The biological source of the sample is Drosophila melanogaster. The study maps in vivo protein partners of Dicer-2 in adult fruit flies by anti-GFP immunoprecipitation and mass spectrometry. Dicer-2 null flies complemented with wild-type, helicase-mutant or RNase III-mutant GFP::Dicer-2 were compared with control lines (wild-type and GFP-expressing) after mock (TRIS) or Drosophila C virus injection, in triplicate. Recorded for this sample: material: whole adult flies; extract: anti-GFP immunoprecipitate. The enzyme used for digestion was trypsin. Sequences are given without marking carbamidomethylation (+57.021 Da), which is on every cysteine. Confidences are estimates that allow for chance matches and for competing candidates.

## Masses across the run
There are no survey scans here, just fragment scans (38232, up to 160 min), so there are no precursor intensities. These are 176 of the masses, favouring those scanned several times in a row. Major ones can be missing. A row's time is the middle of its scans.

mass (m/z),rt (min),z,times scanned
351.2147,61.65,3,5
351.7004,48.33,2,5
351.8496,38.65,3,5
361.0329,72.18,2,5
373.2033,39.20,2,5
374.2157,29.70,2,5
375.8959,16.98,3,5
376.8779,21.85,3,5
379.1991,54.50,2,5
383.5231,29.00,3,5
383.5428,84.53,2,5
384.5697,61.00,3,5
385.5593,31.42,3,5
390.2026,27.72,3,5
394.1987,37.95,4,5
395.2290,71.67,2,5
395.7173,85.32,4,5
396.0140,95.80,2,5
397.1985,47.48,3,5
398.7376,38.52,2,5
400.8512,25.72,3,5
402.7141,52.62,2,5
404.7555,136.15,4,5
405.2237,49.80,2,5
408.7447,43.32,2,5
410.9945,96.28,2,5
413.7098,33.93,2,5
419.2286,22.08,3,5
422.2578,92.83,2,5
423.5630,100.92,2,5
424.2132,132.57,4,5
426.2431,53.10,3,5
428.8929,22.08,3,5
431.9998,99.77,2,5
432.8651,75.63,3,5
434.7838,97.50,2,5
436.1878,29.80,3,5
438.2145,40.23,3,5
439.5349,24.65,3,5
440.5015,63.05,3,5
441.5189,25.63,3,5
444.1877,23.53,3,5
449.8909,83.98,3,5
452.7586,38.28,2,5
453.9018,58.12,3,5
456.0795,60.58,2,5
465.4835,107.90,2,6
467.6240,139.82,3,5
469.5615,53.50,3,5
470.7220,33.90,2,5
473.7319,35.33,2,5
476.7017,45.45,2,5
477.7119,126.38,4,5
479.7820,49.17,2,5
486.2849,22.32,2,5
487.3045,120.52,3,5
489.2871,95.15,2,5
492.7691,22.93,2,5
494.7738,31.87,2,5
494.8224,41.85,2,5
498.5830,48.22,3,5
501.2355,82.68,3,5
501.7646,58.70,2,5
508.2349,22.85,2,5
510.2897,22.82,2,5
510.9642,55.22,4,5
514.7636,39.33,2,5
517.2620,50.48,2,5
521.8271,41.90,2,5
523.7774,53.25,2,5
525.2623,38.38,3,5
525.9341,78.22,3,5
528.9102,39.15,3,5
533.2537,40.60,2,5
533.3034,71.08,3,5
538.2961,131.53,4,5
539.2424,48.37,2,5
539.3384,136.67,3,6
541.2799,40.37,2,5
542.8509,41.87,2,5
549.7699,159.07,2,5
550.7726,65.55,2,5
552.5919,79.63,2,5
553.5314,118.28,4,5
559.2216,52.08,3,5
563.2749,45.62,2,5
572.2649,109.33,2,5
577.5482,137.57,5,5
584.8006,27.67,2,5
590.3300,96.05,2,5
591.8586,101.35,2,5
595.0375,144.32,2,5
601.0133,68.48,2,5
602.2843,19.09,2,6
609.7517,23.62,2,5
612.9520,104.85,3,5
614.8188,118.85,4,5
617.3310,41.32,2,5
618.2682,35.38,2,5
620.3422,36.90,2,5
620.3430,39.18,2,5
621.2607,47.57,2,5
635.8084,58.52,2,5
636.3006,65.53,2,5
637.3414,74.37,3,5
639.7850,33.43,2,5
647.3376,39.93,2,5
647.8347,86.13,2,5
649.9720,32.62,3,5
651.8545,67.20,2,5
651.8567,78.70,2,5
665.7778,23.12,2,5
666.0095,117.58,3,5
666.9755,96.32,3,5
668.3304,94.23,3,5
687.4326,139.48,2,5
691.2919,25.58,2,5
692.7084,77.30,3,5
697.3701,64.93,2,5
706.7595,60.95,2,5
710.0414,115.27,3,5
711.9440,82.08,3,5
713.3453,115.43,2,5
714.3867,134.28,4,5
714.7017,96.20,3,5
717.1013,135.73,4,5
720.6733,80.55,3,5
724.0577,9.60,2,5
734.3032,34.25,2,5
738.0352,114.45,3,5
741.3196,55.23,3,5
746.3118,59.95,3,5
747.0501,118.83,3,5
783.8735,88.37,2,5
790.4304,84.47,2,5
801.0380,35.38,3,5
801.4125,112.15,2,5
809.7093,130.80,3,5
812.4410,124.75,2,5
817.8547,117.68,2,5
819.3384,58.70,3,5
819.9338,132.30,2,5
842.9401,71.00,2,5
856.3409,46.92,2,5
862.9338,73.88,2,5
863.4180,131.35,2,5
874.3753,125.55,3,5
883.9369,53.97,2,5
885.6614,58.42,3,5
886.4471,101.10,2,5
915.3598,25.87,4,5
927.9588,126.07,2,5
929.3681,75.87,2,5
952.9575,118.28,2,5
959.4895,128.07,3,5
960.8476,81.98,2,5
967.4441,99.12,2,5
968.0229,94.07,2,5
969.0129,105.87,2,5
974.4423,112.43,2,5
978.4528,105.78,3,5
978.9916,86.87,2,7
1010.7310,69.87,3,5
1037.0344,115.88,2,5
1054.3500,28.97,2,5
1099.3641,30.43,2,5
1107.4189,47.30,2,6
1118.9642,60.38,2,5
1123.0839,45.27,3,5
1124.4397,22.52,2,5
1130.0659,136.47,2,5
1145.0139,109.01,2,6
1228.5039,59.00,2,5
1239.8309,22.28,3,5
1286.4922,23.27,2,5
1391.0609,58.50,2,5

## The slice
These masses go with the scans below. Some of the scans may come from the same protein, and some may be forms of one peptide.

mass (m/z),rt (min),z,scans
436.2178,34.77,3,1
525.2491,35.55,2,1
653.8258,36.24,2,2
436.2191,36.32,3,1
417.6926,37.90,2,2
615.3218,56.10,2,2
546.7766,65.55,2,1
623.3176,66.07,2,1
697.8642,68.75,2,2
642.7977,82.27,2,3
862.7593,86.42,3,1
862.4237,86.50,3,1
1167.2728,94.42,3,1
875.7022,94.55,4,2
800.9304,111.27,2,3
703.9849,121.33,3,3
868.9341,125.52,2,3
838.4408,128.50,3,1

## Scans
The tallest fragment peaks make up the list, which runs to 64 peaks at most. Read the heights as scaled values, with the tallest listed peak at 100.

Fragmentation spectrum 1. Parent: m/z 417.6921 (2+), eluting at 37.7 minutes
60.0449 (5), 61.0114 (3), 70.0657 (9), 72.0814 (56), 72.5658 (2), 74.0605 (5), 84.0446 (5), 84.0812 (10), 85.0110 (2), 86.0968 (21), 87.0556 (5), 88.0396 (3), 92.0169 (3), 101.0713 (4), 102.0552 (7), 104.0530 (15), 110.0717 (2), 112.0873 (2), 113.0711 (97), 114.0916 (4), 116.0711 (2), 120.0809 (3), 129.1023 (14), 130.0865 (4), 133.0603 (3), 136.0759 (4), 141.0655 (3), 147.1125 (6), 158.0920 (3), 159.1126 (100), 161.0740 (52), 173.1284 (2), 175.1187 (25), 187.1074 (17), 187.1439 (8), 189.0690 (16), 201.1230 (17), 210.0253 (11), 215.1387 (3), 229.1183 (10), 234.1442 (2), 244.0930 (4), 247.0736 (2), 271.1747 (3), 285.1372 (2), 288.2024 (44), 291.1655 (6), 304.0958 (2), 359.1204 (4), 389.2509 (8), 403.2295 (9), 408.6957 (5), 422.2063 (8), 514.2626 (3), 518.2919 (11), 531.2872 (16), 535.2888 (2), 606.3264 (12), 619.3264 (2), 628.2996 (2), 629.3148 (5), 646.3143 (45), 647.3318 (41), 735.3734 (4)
ID: GMDQDLR
Assignment confidence: almost certain, 99%
Fragment assignments: y1 = 175.1187; y2 = 288.2024; y3 = 403.2295; y4 = 531.2872; y5 = 646.3143; b2 = 189.0690; b3 = 304.0958; y1-NH3 = 158.0920; y2-NH3 = 271.1747; y4-NH3 = 514.2626; y5-H2O = 628.2996; a2 = 161.0740; internal DQD = 359.1204; imm. Q-NH3 = 84.0446; imm. L/I = 86.0968; imm. D = 88.0396; imm. Q = 101.0713; imm. M = 104.0530; imm. R-NH3 = 112.0873
Apparently also in the isolation window: VEAIMGSK (2+, m/z 417.72): y1 = 147.1125; b2 = 229.1183; y2 = 234.1442; y3 = 291.1655; y4 = 422.2063; y5 = 535.2888; y6 = 606.3264; y7 = 735.3734

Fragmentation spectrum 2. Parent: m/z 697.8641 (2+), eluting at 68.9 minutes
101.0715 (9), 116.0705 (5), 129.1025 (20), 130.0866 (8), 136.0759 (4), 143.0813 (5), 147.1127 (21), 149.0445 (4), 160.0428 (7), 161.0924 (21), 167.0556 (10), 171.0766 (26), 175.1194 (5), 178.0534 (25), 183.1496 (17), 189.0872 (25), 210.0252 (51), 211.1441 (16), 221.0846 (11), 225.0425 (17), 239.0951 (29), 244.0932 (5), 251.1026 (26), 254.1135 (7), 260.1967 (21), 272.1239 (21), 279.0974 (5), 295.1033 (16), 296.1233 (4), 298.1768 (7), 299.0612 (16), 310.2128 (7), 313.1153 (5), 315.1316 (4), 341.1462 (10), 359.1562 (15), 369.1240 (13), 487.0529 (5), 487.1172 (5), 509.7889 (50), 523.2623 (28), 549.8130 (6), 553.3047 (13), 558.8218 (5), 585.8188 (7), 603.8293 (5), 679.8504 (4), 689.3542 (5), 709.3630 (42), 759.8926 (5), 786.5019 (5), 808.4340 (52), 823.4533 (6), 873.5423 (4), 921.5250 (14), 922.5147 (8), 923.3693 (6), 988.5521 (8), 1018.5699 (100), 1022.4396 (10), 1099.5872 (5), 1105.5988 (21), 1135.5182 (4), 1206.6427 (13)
ID: DYQDSKADVILK
Assignment confidence: highly likely, 90%
Fragment assignments: y1 = 147.1127; y2 = 260.1967; y7 = 786.5019; y8 = 873.5423; y9 = 988.5521; y10²⁺ = 558.8218; b2 = 279.0974; b8 = 923.3693; b9 = 1022.4396; b10 = 1135.5182; y1-H2O = 129.1025; y1-NH3 = 130.0866; y10-NH3 = 1099.5872; y10-H2O²⁺ = 549.8130; a2 = 251.1026; precursor-NH3²⁺ = 689.3542; imm. Q = 101.0715; imm. Y = 136.0759

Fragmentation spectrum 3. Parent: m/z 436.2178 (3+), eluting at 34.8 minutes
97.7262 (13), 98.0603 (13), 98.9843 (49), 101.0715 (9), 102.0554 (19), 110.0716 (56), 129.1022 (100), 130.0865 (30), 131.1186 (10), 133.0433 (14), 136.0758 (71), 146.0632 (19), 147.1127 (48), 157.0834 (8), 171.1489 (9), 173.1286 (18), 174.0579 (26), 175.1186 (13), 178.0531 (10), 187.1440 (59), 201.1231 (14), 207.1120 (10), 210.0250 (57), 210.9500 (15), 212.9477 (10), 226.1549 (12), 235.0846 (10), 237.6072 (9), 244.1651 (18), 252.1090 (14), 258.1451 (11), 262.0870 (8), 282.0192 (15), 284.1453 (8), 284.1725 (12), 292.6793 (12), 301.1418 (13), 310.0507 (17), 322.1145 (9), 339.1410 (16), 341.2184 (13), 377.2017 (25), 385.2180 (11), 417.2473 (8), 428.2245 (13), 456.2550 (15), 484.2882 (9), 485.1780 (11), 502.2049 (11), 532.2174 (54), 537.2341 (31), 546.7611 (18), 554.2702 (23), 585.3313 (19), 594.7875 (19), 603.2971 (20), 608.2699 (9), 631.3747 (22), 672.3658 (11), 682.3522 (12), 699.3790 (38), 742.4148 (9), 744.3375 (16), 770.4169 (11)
ID: TLRVDNACTEK
Assignment confidence: almost certain, 99%
Fragment assignments: y1 = 147.1127; y3 = 377.2017; y4 = 537.2341; y5 = 608.2699; y9²⁺ = 546.7611; y10²⁺ = 603.2971; b5 = 585.3313; b6 = 699.3790; b7 = 770.4169; y1-H2O = 129.1022; y1-NH3 = 130.0865; y2-H2O = 258.1451; y10-NH3²⁺ = 594.7875; b6-NH3 = 682.3522; a2 = 187.1440; a7 = 742.4148; internal LRVD = 484.2882; imm. E = 102.0554; imm. C(cam) = 133.0433

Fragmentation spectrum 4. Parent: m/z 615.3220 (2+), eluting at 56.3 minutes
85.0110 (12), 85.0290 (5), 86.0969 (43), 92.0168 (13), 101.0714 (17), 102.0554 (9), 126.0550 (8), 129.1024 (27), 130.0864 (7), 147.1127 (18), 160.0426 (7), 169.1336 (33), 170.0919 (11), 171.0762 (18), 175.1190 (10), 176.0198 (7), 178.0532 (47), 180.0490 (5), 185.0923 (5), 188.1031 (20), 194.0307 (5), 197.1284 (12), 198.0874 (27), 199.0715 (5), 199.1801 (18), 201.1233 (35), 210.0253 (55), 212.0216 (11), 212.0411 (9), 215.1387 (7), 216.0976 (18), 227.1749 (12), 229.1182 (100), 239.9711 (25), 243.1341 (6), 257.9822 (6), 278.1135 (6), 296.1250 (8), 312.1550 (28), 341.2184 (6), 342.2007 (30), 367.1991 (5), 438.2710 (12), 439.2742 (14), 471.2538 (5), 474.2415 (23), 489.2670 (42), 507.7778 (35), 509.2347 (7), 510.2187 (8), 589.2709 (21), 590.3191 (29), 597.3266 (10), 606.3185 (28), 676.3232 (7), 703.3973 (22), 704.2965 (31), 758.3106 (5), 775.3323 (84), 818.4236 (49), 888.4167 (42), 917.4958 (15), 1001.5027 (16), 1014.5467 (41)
ID: QSPVDITPSSAK
Assignment confidence: almost certain, 99%
Fragment assignments: y1 = 147.1127; y5 = 489.2670; y6 = 590.3191; y7 = 703.3973; y8 = 818.4236; y9 = 917.4958; y10 = 1014.5467; y10²⁺ = 507.7778; b2 = 216.0976; y1-H2O = 129.1024; y1-NH3 = 130.0864; y2-NH3 = 201.1233; y5-H2O = 471.2538; b2-H2O = 198.0874; b2-NH3 = 199.0715; b3-NH3 = 296.1250; b5-H2O = 509.2347; b5-NH3 = 510.2187; a1 = 101.0714; a2 = 188.1031; precursor-H2O²⁺ = 606.3185; internal PVD = 312.1550; imm. L/I = 86.0969

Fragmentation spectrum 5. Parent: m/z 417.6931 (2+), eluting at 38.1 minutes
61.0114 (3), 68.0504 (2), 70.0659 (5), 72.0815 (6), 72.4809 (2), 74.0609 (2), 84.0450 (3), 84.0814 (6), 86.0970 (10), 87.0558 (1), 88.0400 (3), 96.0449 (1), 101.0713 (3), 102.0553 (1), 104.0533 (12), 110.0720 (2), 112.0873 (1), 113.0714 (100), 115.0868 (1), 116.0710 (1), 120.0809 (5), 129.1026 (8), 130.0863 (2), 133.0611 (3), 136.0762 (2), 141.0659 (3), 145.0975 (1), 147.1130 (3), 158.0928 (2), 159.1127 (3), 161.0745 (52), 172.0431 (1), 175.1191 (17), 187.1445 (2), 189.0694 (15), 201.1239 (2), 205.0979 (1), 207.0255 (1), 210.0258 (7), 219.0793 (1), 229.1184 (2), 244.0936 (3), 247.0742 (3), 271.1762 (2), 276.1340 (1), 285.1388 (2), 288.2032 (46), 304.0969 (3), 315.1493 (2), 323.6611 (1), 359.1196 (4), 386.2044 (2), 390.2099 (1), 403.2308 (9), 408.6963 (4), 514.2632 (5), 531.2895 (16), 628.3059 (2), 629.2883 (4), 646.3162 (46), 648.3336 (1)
The same precursor as scan 1 and at about the same time. Shared peaks include scan 1's b2, b3, y1, y2, y3, y4 and y5.
ID: GMDQDLR
Assignment confidence: almost certain, 99%
Fragment assignments: y1 = 175.1191; y2 = 288.2032; y3 = 403.2308; y4 = 531.2895; y5 = 646.3162; y5²⁺ = 323.6611; b2 = 189.0694; b3 = 304.0969; y1-NH3 = 158.0928; y2-NH3 = 271.1762; y3-NH3 = 386.2044; y4-NH3 = 514.2632; y5-H2O = 628.3059; y5-NH3 = 629.2883; y5-NH3²⁺ = 315.1493; a2 = 161.0745; internal DL-CO = 201.1239; internal MD-CO = 219.0793; internal DL = 229.1184; internal DQ = 244.0936; internal MD = 247.0742; internal DQD = 359.1196; imm. Q-NH3 = 84.0450; imm. L/I = 86.0970; imm. D = 88.0400; imm. Q = 101.0713; imm. M = 104.0533; imm. R-NH3 = 112.0873

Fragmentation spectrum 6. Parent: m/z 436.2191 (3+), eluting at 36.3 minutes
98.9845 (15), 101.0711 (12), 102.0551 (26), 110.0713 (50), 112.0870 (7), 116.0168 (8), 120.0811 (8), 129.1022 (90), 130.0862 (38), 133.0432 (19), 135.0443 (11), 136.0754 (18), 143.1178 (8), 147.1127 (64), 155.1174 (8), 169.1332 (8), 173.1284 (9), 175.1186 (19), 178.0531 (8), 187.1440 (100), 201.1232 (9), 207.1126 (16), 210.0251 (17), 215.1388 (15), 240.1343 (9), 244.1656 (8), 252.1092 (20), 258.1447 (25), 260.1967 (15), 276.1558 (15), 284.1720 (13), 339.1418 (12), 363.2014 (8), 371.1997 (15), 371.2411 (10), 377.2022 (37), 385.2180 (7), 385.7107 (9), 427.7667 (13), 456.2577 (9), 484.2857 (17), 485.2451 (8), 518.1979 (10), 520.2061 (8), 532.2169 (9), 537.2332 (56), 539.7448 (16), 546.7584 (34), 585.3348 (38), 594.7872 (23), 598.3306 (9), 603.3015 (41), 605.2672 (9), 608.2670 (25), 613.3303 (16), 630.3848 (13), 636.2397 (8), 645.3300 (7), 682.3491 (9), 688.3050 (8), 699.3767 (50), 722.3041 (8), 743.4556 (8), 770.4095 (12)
Same precursor as scan 3, but 2 min later. Recurring here: that scan's b6, b7, y1, y3, y4, y5, y9²⁺ and y10²⁺.
ID: TLRVDNACTEK
Assignment confidence: almost certain, 99%
Fragment assignments: y1 = 147.1127; y2 = 276.1558; y3 = 377.2022; y4 = 537.2332; y5 = 608.2670; y9²⁺ = 546.7584; y10²⁺ = 603.3015; b2 = 215.1388; b3 = 371.2411; b5 = 585.3348; b6 = 699.3767; b7 = 770.4095; b7²⁺ = 385.7107; y1-H2O = 129.1022; y1-NH3 = 130.0862; y2-H2O = 258.1447; y4-NH3 = 520.2061; y10-NH3²⁺ = 594.7872; b6-NH3 = 682.3491; a2 = 187.1440; internal LRVD = 484.2857; internal RVDN = 485.2451; imm. E = 102.0551; imm. R-NH3 = 112.0870; imm. C(cam) = 133.0432

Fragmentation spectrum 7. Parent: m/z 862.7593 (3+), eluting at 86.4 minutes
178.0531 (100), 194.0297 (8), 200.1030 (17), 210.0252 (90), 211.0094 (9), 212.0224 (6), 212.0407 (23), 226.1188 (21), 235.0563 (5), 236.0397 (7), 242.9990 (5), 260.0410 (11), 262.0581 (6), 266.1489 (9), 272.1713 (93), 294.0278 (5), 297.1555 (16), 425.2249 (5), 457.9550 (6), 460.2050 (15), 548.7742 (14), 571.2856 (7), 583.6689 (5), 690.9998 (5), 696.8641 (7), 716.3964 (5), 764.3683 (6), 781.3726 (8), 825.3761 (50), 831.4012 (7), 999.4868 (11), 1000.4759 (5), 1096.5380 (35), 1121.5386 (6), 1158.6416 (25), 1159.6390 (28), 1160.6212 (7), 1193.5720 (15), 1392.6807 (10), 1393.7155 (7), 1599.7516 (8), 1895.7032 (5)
ID: AQMPPQQQQGVPQAPPAPYPSDPR selected as M+1
Assignment confidence: highly likely, 90%
Fragment assignments: y2 = 272.1713; y5 = 571.2856; y7 = 831.4012; y9 = 999.4868; y10 = 1096.5380; y10²⁺ = 548.7742; y13 = 1392.6807; b2 = 200.1030; b7 = 781.3726; b11 = 1193.5720; internal APP = 266.1489; internal PQA = 297.1555

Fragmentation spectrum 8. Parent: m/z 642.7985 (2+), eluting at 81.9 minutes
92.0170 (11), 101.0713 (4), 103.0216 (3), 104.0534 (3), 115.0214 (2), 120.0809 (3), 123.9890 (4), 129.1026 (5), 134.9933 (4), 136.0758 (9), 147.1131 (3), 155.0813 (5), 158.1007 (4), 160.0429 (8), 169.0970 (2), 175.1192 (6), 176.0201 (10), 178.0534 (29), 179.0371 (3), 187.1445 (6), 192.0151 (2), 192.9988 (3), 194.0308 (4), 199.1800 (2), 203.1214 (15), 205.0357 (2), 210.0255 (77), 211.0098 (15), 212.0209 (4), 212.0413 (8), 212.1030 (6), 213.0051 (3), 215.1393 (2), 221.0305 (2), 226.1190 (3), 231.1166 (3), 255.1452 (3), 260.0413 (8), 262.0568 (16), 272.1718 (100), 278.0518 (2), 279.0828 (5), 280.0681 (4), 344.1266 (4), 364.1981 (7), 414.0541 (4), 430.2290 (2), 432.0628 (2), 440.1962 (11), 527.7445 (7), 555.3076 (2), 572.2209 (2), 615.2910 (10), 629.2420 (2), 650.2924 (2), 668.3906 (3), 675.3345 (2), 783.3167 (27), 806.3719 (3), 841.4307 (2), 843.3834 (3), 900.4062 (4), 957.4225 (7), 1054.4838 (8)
ID: MVPGGPMPMDPR
Assignment confidence: almost certain, 99%
Fragment assignments: y1 = 175.1192; y2 = 272.1718; y5 = 615.2910; y7 = 843.3834; y8 = 900.4062; y9 = 957.4225; y10 = 1054.4838; y10²⁺ = 527.7445; b2 = 231.1166; y2-NH3 = 255.1452; a2 = 203.1214; internal PGG = 212.1030; internal PMD = 344.1266; internal PGGPM = 440.1962; internal PMPMD = 572.2209; imm. M = 104.0534

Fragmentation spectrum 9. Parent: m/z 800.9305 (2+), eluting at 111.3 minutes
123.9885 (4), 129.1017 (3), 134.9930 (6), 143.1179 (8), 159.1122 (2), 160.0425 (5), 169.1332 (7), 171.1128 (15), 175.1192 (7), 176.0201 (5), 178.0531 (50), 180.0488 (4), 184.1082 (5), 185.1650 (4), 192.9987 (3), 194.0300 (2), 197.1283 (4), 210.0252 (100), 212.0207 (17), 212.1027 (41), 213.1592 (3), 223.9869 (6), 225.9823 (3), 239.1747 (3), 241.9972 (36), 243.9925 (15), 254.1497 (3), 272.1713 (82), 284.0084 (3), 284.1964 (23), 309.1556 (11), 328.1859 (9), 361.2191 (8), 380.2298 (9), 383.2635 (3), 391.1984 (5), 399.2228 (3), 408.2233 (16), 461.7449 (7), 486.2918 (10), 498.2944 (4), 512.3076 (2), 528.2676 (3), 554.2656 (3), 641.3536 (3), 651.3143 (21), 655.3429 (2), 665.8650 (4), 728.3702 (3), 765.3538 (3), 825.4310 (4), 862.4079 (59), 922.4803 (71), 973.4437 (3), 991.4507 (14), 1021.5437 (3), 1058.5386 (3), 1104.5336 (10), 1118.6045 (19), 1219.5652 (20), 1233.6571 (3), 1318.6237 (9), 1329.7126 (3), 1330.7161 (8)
ID: ASLPNPVPPPLMDPR
Assignment confidence: almost certain, 99%
Fragment assignments: y1 = 175.1192; y2 = 272.1713; y6 = 728.3702; y7 = 825.4310; y8 = 922.4803; y8²⁺ = 461.7449; y9 = 1021.5437; y10 = 1118.6045; b3-H2O = 254.1497; internal PNP = 309.1556; internal PNPV = 408.2233; internal PPLMD = 554.2656; internal PPPLMD = 651.3143
Apparently also in the isolation window: AVLVDLEPGTMDSVR (2+, m/z 801.41): b2 = 171.1128; b3 = 284.1964; y3 = 361.2191; b4 = 383.2635; b5 = 498.2944; y7 = 765.3538; y8 = 862.4079; y9 = 991.4507; y10 = 1104.5336; y11 = 1219.5652; y12 = 1318.6237

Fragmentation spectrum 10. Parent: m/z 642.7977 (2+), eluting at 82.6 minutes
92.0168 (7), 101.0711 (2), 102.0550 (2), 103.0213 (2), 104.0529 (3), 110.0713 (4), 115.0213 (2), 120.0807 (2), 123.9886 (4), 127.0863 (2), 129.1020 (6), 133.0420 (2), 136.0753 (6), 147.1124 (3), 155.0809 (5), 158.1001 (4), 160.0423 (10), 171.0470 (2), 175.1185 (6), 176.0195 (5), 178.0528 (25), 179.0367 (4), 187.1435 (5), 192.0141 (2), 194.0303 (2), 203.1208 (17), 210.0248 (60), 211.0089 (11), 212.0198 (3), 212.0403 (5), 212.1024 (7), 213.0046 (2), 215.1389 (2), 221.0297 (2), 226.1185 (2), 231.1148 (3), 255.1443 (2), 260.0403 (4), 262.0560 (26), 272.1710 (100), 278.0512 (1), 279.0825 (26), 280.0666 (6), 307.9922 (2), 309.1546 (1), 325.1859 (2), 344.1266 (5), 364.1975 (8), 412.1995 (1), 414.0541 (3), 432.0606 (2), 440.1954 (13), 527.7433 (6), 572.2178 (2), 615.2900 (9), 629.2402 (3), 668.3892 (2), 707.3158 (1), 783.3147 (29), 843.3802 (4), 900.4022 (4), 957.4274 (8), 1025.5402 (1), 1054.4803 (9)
The same precursor as scan 8. The peaks in common include that scan's y1, y2, y5, y7, y8, y9, y10 and y10²⁺.
ID: MVPGGPMPMDPR
Assignment confidence: almost certain, 99%
Fragment assignments: y1 = 175.1185; y2 = 272.1710; y5 = 615.2900; y7 = 843.3802; y8 = 900.4022; y9 = 957.4274; y10 = 1054.4803; y10²⁺ = 527.7433; b2 = 231.1148; y2-NH3 = 255.1443; a2 = 203.1208; internal PGG = 212.1024; internal PGGP = 309.1546; internal PMD = 344.1266; internal PGGPM = 440.1954; internal PMPMD = 572.2178; imm. M = 104.0529

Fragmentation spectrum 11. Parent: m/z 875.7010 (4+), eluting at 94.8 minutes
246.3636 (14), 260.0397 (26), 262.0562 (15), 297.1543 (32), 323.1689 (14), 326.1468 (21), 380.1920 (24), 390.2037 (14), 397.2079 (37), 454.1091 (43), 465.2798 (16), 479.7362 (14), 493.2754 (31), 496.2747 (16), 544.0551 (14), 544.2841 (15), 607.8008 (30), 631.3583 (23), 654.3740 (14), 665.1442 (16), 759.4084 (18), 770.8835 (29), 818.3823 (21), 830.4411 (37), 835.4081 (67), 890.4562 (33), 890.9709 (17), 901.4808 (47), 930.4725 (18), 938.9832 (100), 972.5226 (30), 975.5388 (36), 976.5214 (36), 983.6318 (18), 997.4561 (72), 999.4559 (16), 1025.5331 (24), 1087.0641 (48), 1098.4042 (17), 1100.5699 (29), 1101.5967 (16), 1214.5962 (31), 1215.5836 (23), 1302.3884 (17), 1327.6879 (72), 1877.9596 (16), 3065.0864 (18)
ID: AGPGPQQQAPPQGIPQAPPPTQQQQAAAQQLQSR
Assignment confidence: highly likely, 90%
Fragment assignments: y3 = 390.2037; y5 = 631.3583; y6 = 759.4084; y7 = 830.4411; y8 = 901.4808; y9 = 972.5226; y10 = 1100.5699; y16²⁺ = 890.4562; y17²⁺ = 938.9832; y20²⁺ = 1087.0641; b5 = 380.1920; b9 = 835.4081; b13 = 1214.5962; b14 = 1327.6879; y17-NH3²⁺ = 930.4725; b9-NH3 = 818.3823; internal QAP = 297.1543; internal PPQ = 323.1689; internal PPQGI = 493.2754

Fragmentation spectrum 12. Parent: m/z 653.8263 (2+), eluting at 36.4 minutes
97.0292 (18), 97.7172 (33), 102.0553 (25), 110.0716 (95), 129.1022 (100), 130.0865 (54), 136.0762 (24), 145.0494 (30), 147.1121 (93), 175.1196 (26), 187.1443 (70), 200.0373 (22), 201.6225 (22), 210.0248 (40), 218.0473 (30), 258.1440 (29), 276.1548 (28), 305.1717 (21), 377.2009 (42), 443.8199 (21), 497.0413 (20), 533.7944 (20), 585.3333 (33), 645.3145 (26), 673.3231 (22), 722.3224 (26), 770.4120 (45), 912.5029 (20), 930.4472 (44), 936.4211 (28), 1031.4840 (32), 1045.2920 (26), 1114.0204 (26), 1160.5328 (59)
The same neutral mass as scan 6, at another charge and at about the same time. Shared peaks include scan 6's b5, b7, y1, y2 and y3.
ID: TLRVDNACTEK
Assignment confidence: almost certain, 99%
Fragment assignments: y1 = 147.1121; y2 = 276.1548; y3 = 377.2009; b5 = 585.3333; b7 = 770.4120; b8 = 930.4472; b9 = 1031.4840; b10 = 1160.5328; y1-H2O = 129.1022; y1-NH3 = 130.0865; y2-H2O = 258.1440; a2 = 187.1443; precursor-NH3²⁺ = 645.3145; imm. E = 102.0553

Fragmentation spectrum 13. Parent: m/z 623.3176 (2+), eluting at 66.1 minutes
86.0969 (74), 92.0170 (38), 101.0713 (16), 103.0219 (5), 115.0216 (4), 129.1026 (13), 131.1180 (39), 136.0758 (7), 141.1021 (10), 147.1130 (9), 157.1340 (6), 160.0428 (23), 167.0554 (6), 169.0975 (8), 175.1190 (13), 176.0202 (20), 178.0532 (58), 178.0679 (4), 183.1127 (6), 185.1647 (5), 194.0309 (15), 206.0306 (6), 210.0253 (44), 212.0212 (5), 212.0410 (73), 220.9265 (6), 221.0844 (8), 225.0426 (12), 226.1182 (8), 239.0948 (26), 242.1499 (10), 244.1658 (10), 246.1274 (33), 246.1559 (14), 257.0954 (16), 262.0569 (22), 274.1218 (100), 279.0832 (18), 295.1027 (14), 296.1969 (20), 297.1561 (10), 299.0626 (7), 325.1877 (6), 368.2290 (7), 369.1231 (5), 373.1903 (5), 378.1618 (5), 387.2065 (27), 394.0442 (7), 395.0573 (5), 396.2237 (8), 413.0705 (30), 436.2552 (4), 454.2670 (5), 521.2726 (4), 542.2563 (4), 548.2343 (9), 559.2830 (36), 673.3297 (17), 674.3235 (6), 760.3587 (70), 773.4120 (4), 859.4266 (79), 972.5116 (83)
ID: LCIVSNPSEAR
Assignment confidence: almost certain, 99%
Fragment assignments: y1 = 175.1190; y2 = 246.1559; y5 = 559.2830; y6 = 673.3297; y7 = 760.3587; y8 = 859.4266; y9 = 972.5116; b2 = 274.1218; b3 = 387.2065; y5-NH3 = 542.2563; a2 = 246.1274; internal CIV = 373.1903; imm. L/I = 86.0969

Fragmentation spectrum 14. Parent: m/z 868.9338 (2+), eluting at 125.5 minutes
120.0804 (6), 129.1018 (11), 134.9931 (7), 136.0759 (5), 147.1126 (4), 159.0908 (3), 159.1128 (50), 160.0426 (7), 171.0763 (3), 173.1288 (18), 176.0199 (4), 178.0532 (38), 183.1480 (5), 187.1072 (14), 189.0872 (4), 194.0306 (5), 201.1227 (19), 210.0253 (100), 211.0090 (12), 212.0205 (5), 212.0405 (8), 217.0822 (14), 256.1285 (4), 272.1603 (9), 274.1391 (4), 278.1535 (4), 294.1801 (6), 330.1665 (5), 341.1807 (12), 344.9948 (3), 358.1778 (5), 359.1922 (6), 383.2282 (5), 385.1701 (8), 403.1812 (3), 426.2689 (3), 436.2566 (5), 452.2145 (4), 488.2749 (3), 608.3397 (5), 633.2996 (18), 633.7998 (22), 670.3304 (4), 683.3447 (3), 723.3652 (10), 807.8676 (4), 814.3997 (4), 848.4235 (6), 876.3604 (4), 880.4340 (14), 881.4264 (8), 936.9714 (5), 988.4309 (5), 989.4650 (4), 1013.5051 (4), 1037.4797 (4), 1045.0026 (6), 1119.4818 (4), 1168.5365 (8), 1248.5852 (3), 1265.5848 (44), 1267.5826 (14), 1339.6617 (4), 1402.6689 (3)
ID: TVASLPPEQMYELMK
Assignment confidence: almost certain, 99%
Fragment assignments: y1 = 147.1126; y2 = 278.1535; y5 = 683.3447; y9 = 1168.5365; y10 = 1265.5848; y10²⁺ = 633.2996; b2 = 201.1227; b3 = 272.1603; b4 = 359.1922; y1-H2O = 129.1018; b4-H2O = 341.1807; a2 = 173.1288; internal PPEQ = 452.2145; imm. Y = 136.0759; y10²⁺ M+1 = 633.7998

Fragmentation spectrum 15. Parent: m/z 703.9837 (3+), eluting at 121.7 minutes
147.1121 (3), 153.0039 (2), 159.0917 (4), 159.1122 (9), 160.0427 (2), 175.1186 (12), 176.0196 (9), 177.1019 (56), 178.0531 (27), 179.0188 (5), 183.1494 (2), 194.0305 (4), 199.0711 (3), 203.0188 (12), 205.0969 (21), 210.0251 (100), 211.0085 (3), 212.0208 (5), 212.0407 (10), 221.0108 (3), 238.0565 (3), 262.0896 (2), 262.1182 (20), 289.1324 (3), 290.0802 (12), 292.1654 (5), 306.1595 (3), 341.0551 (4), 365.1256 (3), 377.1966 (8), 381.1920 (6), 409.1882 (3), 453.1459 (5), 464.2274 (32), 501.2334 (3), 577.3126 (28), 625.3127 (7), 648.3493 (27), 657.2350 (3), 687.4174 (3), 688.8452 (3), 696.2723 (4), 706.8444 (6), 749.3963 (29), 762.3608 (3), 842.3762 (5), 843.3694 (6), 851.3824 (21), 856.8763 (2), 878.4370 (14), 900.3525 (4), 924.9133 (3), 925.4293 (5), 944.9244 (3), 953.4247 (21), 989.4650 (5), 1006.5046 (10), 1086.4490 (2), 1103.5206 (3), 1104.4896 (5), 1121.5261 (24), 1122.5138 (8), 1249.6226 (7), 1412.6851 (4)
ID: GFGFCEYKDQETALSAMR
Assignment confidence: almost certain, 99%
Fragment assignments: y1 = 175.1186; y2 = 306.1595; y3 = 377.1966; y4 = 464.2274; y5 = 577.3126; y6 = 648.3493; y7 = 749.3963; y8 = 878.4370; y9 = 1006.5046; y10 = 1121.5261; y11 = 1249.6226; y11²⁺ = 625.3127; y12 = 1412.6851; y12²⁺ = 706.8444; y14²⁺ = 851.3824; y15²⁺ = 924.9133; y16²⁺ = 953.4247; b2 = 205.0969; b3 = 262.1182; b4 = 409.1882; y2-NH3 = 289.1324; y9-NH3 = 989.4650; y10-H2O = 1103.5206; y10-NH3 = 1104.4896; y13-H2O²⁺ = 762.3608; y14-H2O²⁺ = 842.3762; a2 = 177.1019; a4 = 381.1920; internal CE = 290.0802; internal YK = 292.1654; internal GFC = 365.1256; internal CEY = 453.1459; internal KDQE = 501.2334

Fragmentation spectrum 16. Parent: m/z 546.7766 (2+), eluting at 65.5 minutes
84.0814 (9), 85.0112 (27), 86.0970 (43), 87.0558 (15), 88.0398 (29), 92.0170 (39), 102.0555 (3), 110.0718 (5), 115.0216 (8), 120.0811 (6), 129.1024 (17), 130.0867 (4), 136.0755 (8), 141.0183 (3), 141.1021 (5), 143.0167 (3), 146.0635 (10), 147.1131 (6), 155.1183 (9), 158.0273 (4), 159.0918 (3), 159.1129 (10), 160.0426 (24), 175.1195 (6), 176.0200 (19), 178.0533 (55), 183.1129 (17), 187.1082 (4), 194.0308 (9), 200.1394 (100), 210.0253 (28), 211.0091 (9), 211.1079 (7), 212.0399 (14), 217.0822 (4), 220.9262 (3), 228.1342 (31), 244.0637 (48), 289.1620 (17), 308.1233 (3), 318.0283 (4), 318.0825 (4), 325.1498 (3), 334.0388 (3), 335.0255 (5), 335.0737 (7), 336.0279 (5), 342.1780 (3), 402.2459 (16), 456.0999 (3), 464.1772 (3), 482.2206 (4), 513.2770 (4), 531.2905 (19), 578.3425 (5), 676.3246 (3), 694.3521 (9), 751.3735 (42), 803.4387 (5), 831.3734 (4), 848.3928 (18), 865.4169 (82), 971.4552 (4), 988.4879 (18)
ID: NLNGYEIGGR
Assignment confidence: almost certain, 99%
Fragment assignments: y1 = 175.1195; y3 = 289.1620; y4 = 402.2459; y5 = 531.2905; y6 = 694.3521; y7 = 751.3735; y8 = 865.4169; b2 = 228.1342; b3 = 342.1780; y5-H2O = 513.2770; y8-NH3 = 848.3928; b2-NH3 = 211.1079; b3-NH3 = 325.1498; a1 = 87.0558; a2 = 200.1394; internal NGYE = 464.1772; imm. L/I = 86.0970; imm. E = 102.0555; imm. Y = 136.0755

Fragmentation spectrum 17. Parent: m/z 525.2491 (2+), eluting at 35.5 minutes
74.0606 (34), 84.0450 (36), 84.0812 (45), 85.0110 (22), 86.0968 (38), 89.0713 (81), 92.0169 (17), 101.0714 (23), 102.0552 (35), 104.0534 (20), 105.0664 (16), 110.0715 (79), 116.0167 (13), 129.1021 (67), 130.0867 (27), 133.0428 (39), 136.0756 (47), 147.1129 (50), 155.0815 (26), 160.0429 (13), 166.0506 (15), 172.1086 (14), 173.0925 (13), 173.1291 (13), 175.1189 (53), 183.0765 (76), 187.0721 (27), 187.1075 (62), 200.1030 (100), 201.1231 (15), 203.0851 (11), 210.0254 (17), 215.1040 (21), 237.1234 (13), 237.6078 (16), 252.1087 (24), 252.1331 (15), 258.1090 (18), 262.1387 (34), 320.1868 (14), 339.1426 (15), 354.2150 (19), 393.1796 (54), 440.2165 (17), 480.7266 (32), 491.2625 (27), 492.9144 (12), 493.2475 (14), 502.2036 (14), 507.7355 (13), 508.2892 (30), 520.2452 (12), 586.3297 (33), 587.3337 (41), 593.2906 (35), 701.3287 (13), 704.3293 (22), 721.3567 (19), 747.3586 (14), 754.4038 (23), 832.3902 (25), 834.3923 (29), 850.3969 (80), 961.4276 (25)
ID: AQEQSIMDK
Assignment confidence: almost certain, 99%
Fragment assignments: y1 = 147.1129; y2 = 262.1387; y3 = 393.1796; y5 = 593.2906; y6 = 721.3567; y7 = 850.3969; b2 = 200.1030; y1-H2O = 129.1021; y1-NH3 = 130.0867; y6-NH3 = 704.3293; y7-H2O = 832.3902; y8-NH3 = 961.4276; y8-H2O²⁺ = 480.7266; b2-NH3 = 183.0765; a2 = 172.1086; imm. E-H2O = 84.0450; imm. K-NH3 = 84.0812; imm. L/I = 86.0968; imm. Q = 101.0714; imm. E = 102.0552; imm. M = 104.0534

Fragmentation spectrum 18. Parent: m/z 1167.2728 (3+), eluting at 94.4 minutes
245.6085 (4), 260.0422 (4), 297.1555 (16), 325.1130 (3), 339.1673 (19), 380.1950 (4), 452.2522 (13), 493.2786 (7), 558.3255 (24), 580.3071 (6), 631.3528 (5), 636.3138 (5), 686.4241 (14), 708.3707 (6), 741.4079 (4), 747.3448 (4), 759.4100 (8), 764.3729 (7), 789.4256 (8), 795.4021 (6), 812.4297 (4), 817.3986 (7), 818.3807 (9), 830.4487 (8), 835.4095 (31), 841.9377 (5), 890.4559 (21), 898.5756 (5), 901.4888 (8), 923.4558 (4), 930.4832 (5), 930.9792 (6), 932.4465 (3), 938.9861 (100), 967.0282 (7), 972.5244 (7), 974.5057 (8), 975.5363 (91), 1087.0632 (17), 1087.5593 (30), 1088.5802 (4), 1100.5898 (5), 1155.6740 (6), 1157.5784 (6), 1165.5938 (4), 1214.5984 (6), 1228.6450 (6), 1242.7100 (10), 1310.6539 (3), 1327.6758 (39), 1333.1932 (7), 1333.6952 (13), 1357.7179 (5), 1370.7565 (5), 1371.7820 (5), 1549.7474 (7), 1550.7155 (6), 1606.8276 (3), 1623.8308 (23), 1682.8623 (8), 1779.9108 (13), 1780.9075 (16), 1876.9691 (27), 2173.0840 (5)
The same neutral mass as scan 11, at another charge and at about the same time. Recurring here: that scan's y6, y7, y8, y9, y10, y16²⁺, y17²⁺ and y20²⁺.
ID: AGPGPQQQAPPQGIPQAPPPTQQQQAAAQQLQSR
Assignment confidence: highly likely, 90%
Fragment assignments: y5 = 631.3528; y6 = 759.4100; y7 = 830.4487; y8 = 901.4888; y9 = 972.5244; y10 = 1100.5898; y11 = 1228.6450; y15 = 1682.8623; y15²⁺ = 841.9377; y16 = 1779.9108; y16²⁺ = 890.4559; y17 = 1876.9691; y17²⁺ = 938.9861; y18²⁺ = 974.5057; y20²⁺ = 1087.0632; y25²⁺ = 1333.1932; b5 = 380.1950; b7 = 636.3138; b8 = 764.3729; b9 = 835.4095; b12 = 1157.5784; b13 = 1214.5984; b14 = 1327.6758; b17 = 1623.8308; y6-H2O = 741.4079; y7-H2O = 812.4297; y17-NH3²⁺ = 930.4832; b8-NH3 = 747.3448; b9-H2O = 817.3986; b9-NH3 = 818.3807; b14-NH3 = 1310.6539; internal QAP = 297.1555; internal PPQGI = 493.2786; y17-NH3²⁺ M+1 = 930.9792; y20²⁺ M+1 = 1087.5593; y25²⁺ M+1 = 1333.6952; y16 M+1 = 1780.9075

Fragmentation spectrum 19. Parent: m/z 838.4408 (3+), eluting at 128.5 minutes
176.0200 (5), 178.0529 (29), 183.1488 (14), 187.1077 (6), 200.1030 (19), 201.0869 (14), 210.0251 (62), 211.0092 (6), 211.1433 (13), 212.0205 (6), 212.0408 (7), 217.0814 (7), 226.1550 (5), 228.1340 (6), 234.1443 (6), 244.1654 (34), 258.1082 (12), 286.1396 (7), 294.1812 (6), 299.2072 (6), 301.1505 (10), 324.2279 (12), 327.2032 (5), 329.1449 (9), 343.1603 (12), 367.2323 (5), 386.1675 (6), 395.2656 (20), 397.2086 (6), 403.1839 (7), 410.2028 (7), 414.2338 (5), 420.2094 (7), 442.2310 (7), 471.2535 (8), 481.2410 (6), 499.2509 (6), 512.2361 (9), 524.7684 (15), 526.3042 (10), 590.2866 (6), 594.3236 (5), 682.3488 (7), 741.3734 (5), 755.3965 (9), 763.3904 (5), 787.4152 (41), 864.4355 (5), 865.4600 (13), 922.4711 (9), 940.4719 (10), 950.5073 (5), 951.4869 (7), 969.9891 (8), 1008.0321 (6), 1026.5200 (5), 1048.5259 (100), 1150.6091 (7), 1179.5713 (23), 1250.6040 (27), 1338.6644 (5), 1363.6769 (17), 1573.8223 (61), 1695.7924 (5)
ID: GAAEGLDGLGVPIIAMPSTTNKGESK
Assignment confidence: highly likely, 90%
Fragment assignments: y2 = 234.1443; y4 = 420.2094; y7 = 763.3904; y8 = 864.4355; y10 = 1048.5259; y10²⁺ = 524.7684; y11 = 1179.5713; y11²⁺ = 590.2866; y12 = 1250.6040; y13 = 1363.6769; y13²⁺ = 682.3488; y15 = 1573.8223; y15²⁺ = 787.4152; y17²⁺ = 865.4600; y19²⁺ = 950.5073; y20²⁺ = 1008.0321; b3 = 200.1030; b4 = 329.1449; b5 = 386.1675; b6 = 499.2509; b11 = 940.4719; b13 = 1150.6091; y4-NH3 = 403.1839; b6-H2O = 481.2410; a4 = 301.1505; a6 = 471.2535; internal PI-CO = 183.1488; internal AE = 201.0869; internal PI = 211.1433; internal ES = 217.0814; internal GLG = 228.1340; internal AEG = 258.1082; internal GLD = 286.1396; internal PII = 324.2279; internal GLGV = 327.2032; internal GLDG = 343.1603; internal LGVP = 367.2323; internal PIIA = 395.2656; internal PIIAM = 526.3042

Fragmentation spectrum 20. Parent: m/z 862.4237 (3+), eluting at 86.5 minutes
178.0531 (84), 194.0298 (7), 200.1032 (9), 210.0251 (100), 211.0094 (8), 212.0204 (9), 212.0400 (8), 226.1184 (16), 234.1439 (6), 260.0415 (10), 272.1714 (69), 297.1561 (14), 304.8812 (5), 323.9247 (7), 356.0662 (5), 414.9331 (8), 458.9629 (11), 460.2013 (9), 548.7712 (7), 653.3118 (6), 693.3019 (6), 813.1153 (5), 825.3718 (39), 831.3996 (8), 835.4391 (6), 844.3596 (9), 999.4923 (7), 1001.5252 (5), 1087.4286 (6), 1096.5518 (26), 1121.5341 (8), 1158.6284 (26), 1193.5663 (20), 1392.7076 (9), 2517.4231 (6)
ID: AQMPPQQQQGVPQAPPAPYPSDPR
Assignment confidence: highly likely, 90%
Fragment assignments: y2 = 272.1714; y7 = 831.3996; y9 = 999.4923; y10 = 1096.5518; y10²⁺ = 548.7712; y13 = 1392.7076; b2 = 200.1032; b6 = 653.3118; b11 = 1193.5663; internal PQA = 297.1561

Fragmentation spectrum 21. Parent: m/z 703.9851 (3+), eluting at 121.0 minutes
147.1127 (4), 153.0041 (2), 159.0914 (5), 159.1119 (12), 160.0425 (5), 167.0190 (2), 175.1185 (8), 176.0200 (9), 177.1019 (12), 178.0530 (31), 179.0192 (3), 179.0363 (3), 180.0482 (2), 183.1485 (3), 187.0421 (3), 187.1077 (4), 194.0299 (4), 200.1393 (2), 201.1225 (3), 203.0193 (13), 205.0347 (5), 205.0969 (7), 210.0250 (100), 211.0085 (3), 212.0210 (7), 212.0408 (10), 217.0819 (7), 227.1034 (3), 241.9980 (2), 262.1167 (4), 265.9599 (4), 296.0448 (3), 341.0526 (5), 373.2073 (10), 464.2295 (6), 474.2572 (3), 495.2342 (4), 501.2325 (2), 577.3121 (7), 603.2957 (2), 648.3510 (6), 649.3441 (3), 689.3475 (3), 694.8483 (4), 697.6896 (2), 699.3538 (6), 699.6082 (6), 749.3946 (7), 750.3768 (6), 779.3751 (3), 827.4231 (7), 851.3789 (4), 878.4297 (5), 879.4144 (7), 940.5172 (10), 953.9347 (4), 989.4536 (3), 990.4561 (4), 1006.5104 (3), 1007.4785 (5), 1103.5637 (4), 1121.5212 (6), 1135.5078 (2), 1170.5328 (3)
The same precursor as scan 15. Recurring here: that scan's y1, y4, y5, y6, y7, y8, y10 and y14²⁺.
ID: GFGFCEYKDQETALSAMR
Assignment confidence: almost certain, 99%
Fragment assignments: y1 = 175.1185; y4 = 464.2295; y5 = 577.3121; y6 = 648.3510; y7 = 749.3946; y8 = 878.4297; y10 = 1121.5212; y14²⁺ = 851.3789; b2 = 205.0969; b3 = 262.1167; y9-NH3²⁺ = 495.2342; a2 = 177.1019
Apparently also in the isolation window: KLEQVDNLYQEFETPEK (3+, m/z 704.01): y1 = 147.1127; y3 = 373.2073; y4 = 474.2572; y5 = 603.2957; b7 = 827.4231; b9 = 1103.5637; y9 = 1170.5328

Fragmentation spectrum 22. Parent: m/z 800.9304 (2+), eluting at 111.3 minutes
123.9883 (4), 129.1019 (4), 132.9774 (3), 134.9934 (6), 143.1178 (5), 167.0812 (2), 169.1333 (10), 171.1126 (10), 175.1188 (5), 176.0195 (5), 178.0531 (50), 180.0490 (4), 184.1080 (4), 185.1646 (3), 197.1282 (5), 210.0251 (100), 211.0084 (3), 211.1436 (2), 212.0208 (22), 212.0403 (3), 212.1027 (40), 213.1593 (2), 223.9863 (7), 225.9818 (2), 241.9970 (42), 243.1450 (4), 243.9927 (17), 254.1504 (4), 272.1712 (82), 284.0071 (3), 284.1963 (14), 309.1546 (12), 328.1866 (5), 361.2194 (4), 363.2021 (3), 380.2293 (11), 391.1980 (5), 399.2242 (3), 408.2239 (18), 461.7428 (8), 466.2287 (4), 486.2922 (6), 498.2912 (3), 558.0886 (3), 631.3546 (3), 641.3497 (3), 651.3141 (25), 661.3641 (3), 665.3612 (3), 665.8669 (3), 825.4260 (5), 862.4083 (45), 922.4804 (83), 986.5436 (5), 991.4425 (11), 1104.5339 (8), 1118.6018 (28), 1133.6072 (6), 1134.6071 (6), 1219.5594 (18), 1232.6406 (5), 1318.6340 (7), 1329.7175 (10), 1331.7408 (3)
Same precursor as scan 9 and at about the same time. The peaks in common include that scan's y1, y2, y7, y8, y8²⁺ and y10.
ID: ASLPNPVPPPLMDPR
Assignment confidence: almost certain, 99%
Fragment assignments: y1 = 175.1188; y2 = 272.1712; y7 = 825.4260; y8 = 922.4804; y8²⁺ = 461.7428; y10 = 1118.6018; y11 = 1232.6406; y12²⁺ = 665.3612; b3-H2O = 254.1504; b5-NH3 = 466.2287; b7-H2O = 661.3641; internal PNP = 309.1546; internal PNPV = 408.2239; internal PPPLMD = 651.3141; y12²⁺ M+1 = 665.8669
Apparently also in the isolation window: AVLVDLEPGTMDSVR (2+, m/z 801.41): b2 = 171.1126; b3 = 284.1963; y3 = 361.2194; b5 = 498.2912; y8 = 862.4083; y10 = 1104.5339; y11 = 1219.5594; y12 = 1318.6340

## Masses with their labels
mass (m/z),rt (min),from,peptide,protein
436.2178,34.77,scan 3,TLRVDNACTEK,CstF64
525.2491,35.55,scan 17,AQEQSIMDK,CstF64
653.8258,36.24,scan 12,TLRVDNACTEK,CstF64
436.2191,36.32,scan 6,TLRVDNACTEK,CstF64
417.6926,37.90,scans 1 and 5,GMDQDLR,CstF64
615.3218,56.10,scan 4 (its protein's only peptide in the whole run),QSPVDITPSSAK,CAH1 (rests on one peptide)
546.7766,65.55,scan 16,NLNGYEIGGR,CstF64
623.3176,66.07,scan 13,LCIVSNPSEAR,CstF64
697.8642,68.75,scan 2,DYQDSKADVILK,eIF1A
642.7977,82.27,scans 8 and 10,MVPGGPMPMDPR,CstF64
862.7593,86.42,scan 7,AQMPPQQQQGVPQAPPAPYPSDPR selected as M+1,CstF64
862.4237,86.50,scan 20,AQMPPQQQQGVPQAPPAPYPSDPR,CstF64
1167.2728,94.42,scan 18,AGPGPQQQAPPQGIPQAPPPTQQQQAAAQQLQSR,CstF64
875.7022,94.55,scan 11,AGPGPQQQAPPQGIPQAPPPTQQQQAAAQQLQSR,CstF64
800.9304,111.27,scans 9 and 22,ASLPNPVPPPLMDPR,CstF64
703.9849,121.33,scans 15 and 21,GFGFCEYKDQETALSAMR,CstF64
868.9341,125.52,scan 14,TVASLPPEQMYELMK,CstF64
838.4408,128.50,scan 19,GAAEGLDGLGVPIIAMPSTTNKGESK,GM14349p (Q9VAC1)

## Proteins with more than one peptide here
- Scans 1, 3, 5, 6, 7, 8, 9, 10, 11, 12, 13, 14, 15, 16, 17, 18, 20, 21 and 22: 11 peptides of RE27227p (CstF64, Q86NL1). These scans cover residues 5-13, 58-96, 130-144, 148-158, 258-269, 274-295, 298-321 and 331-364 of its 437 residues.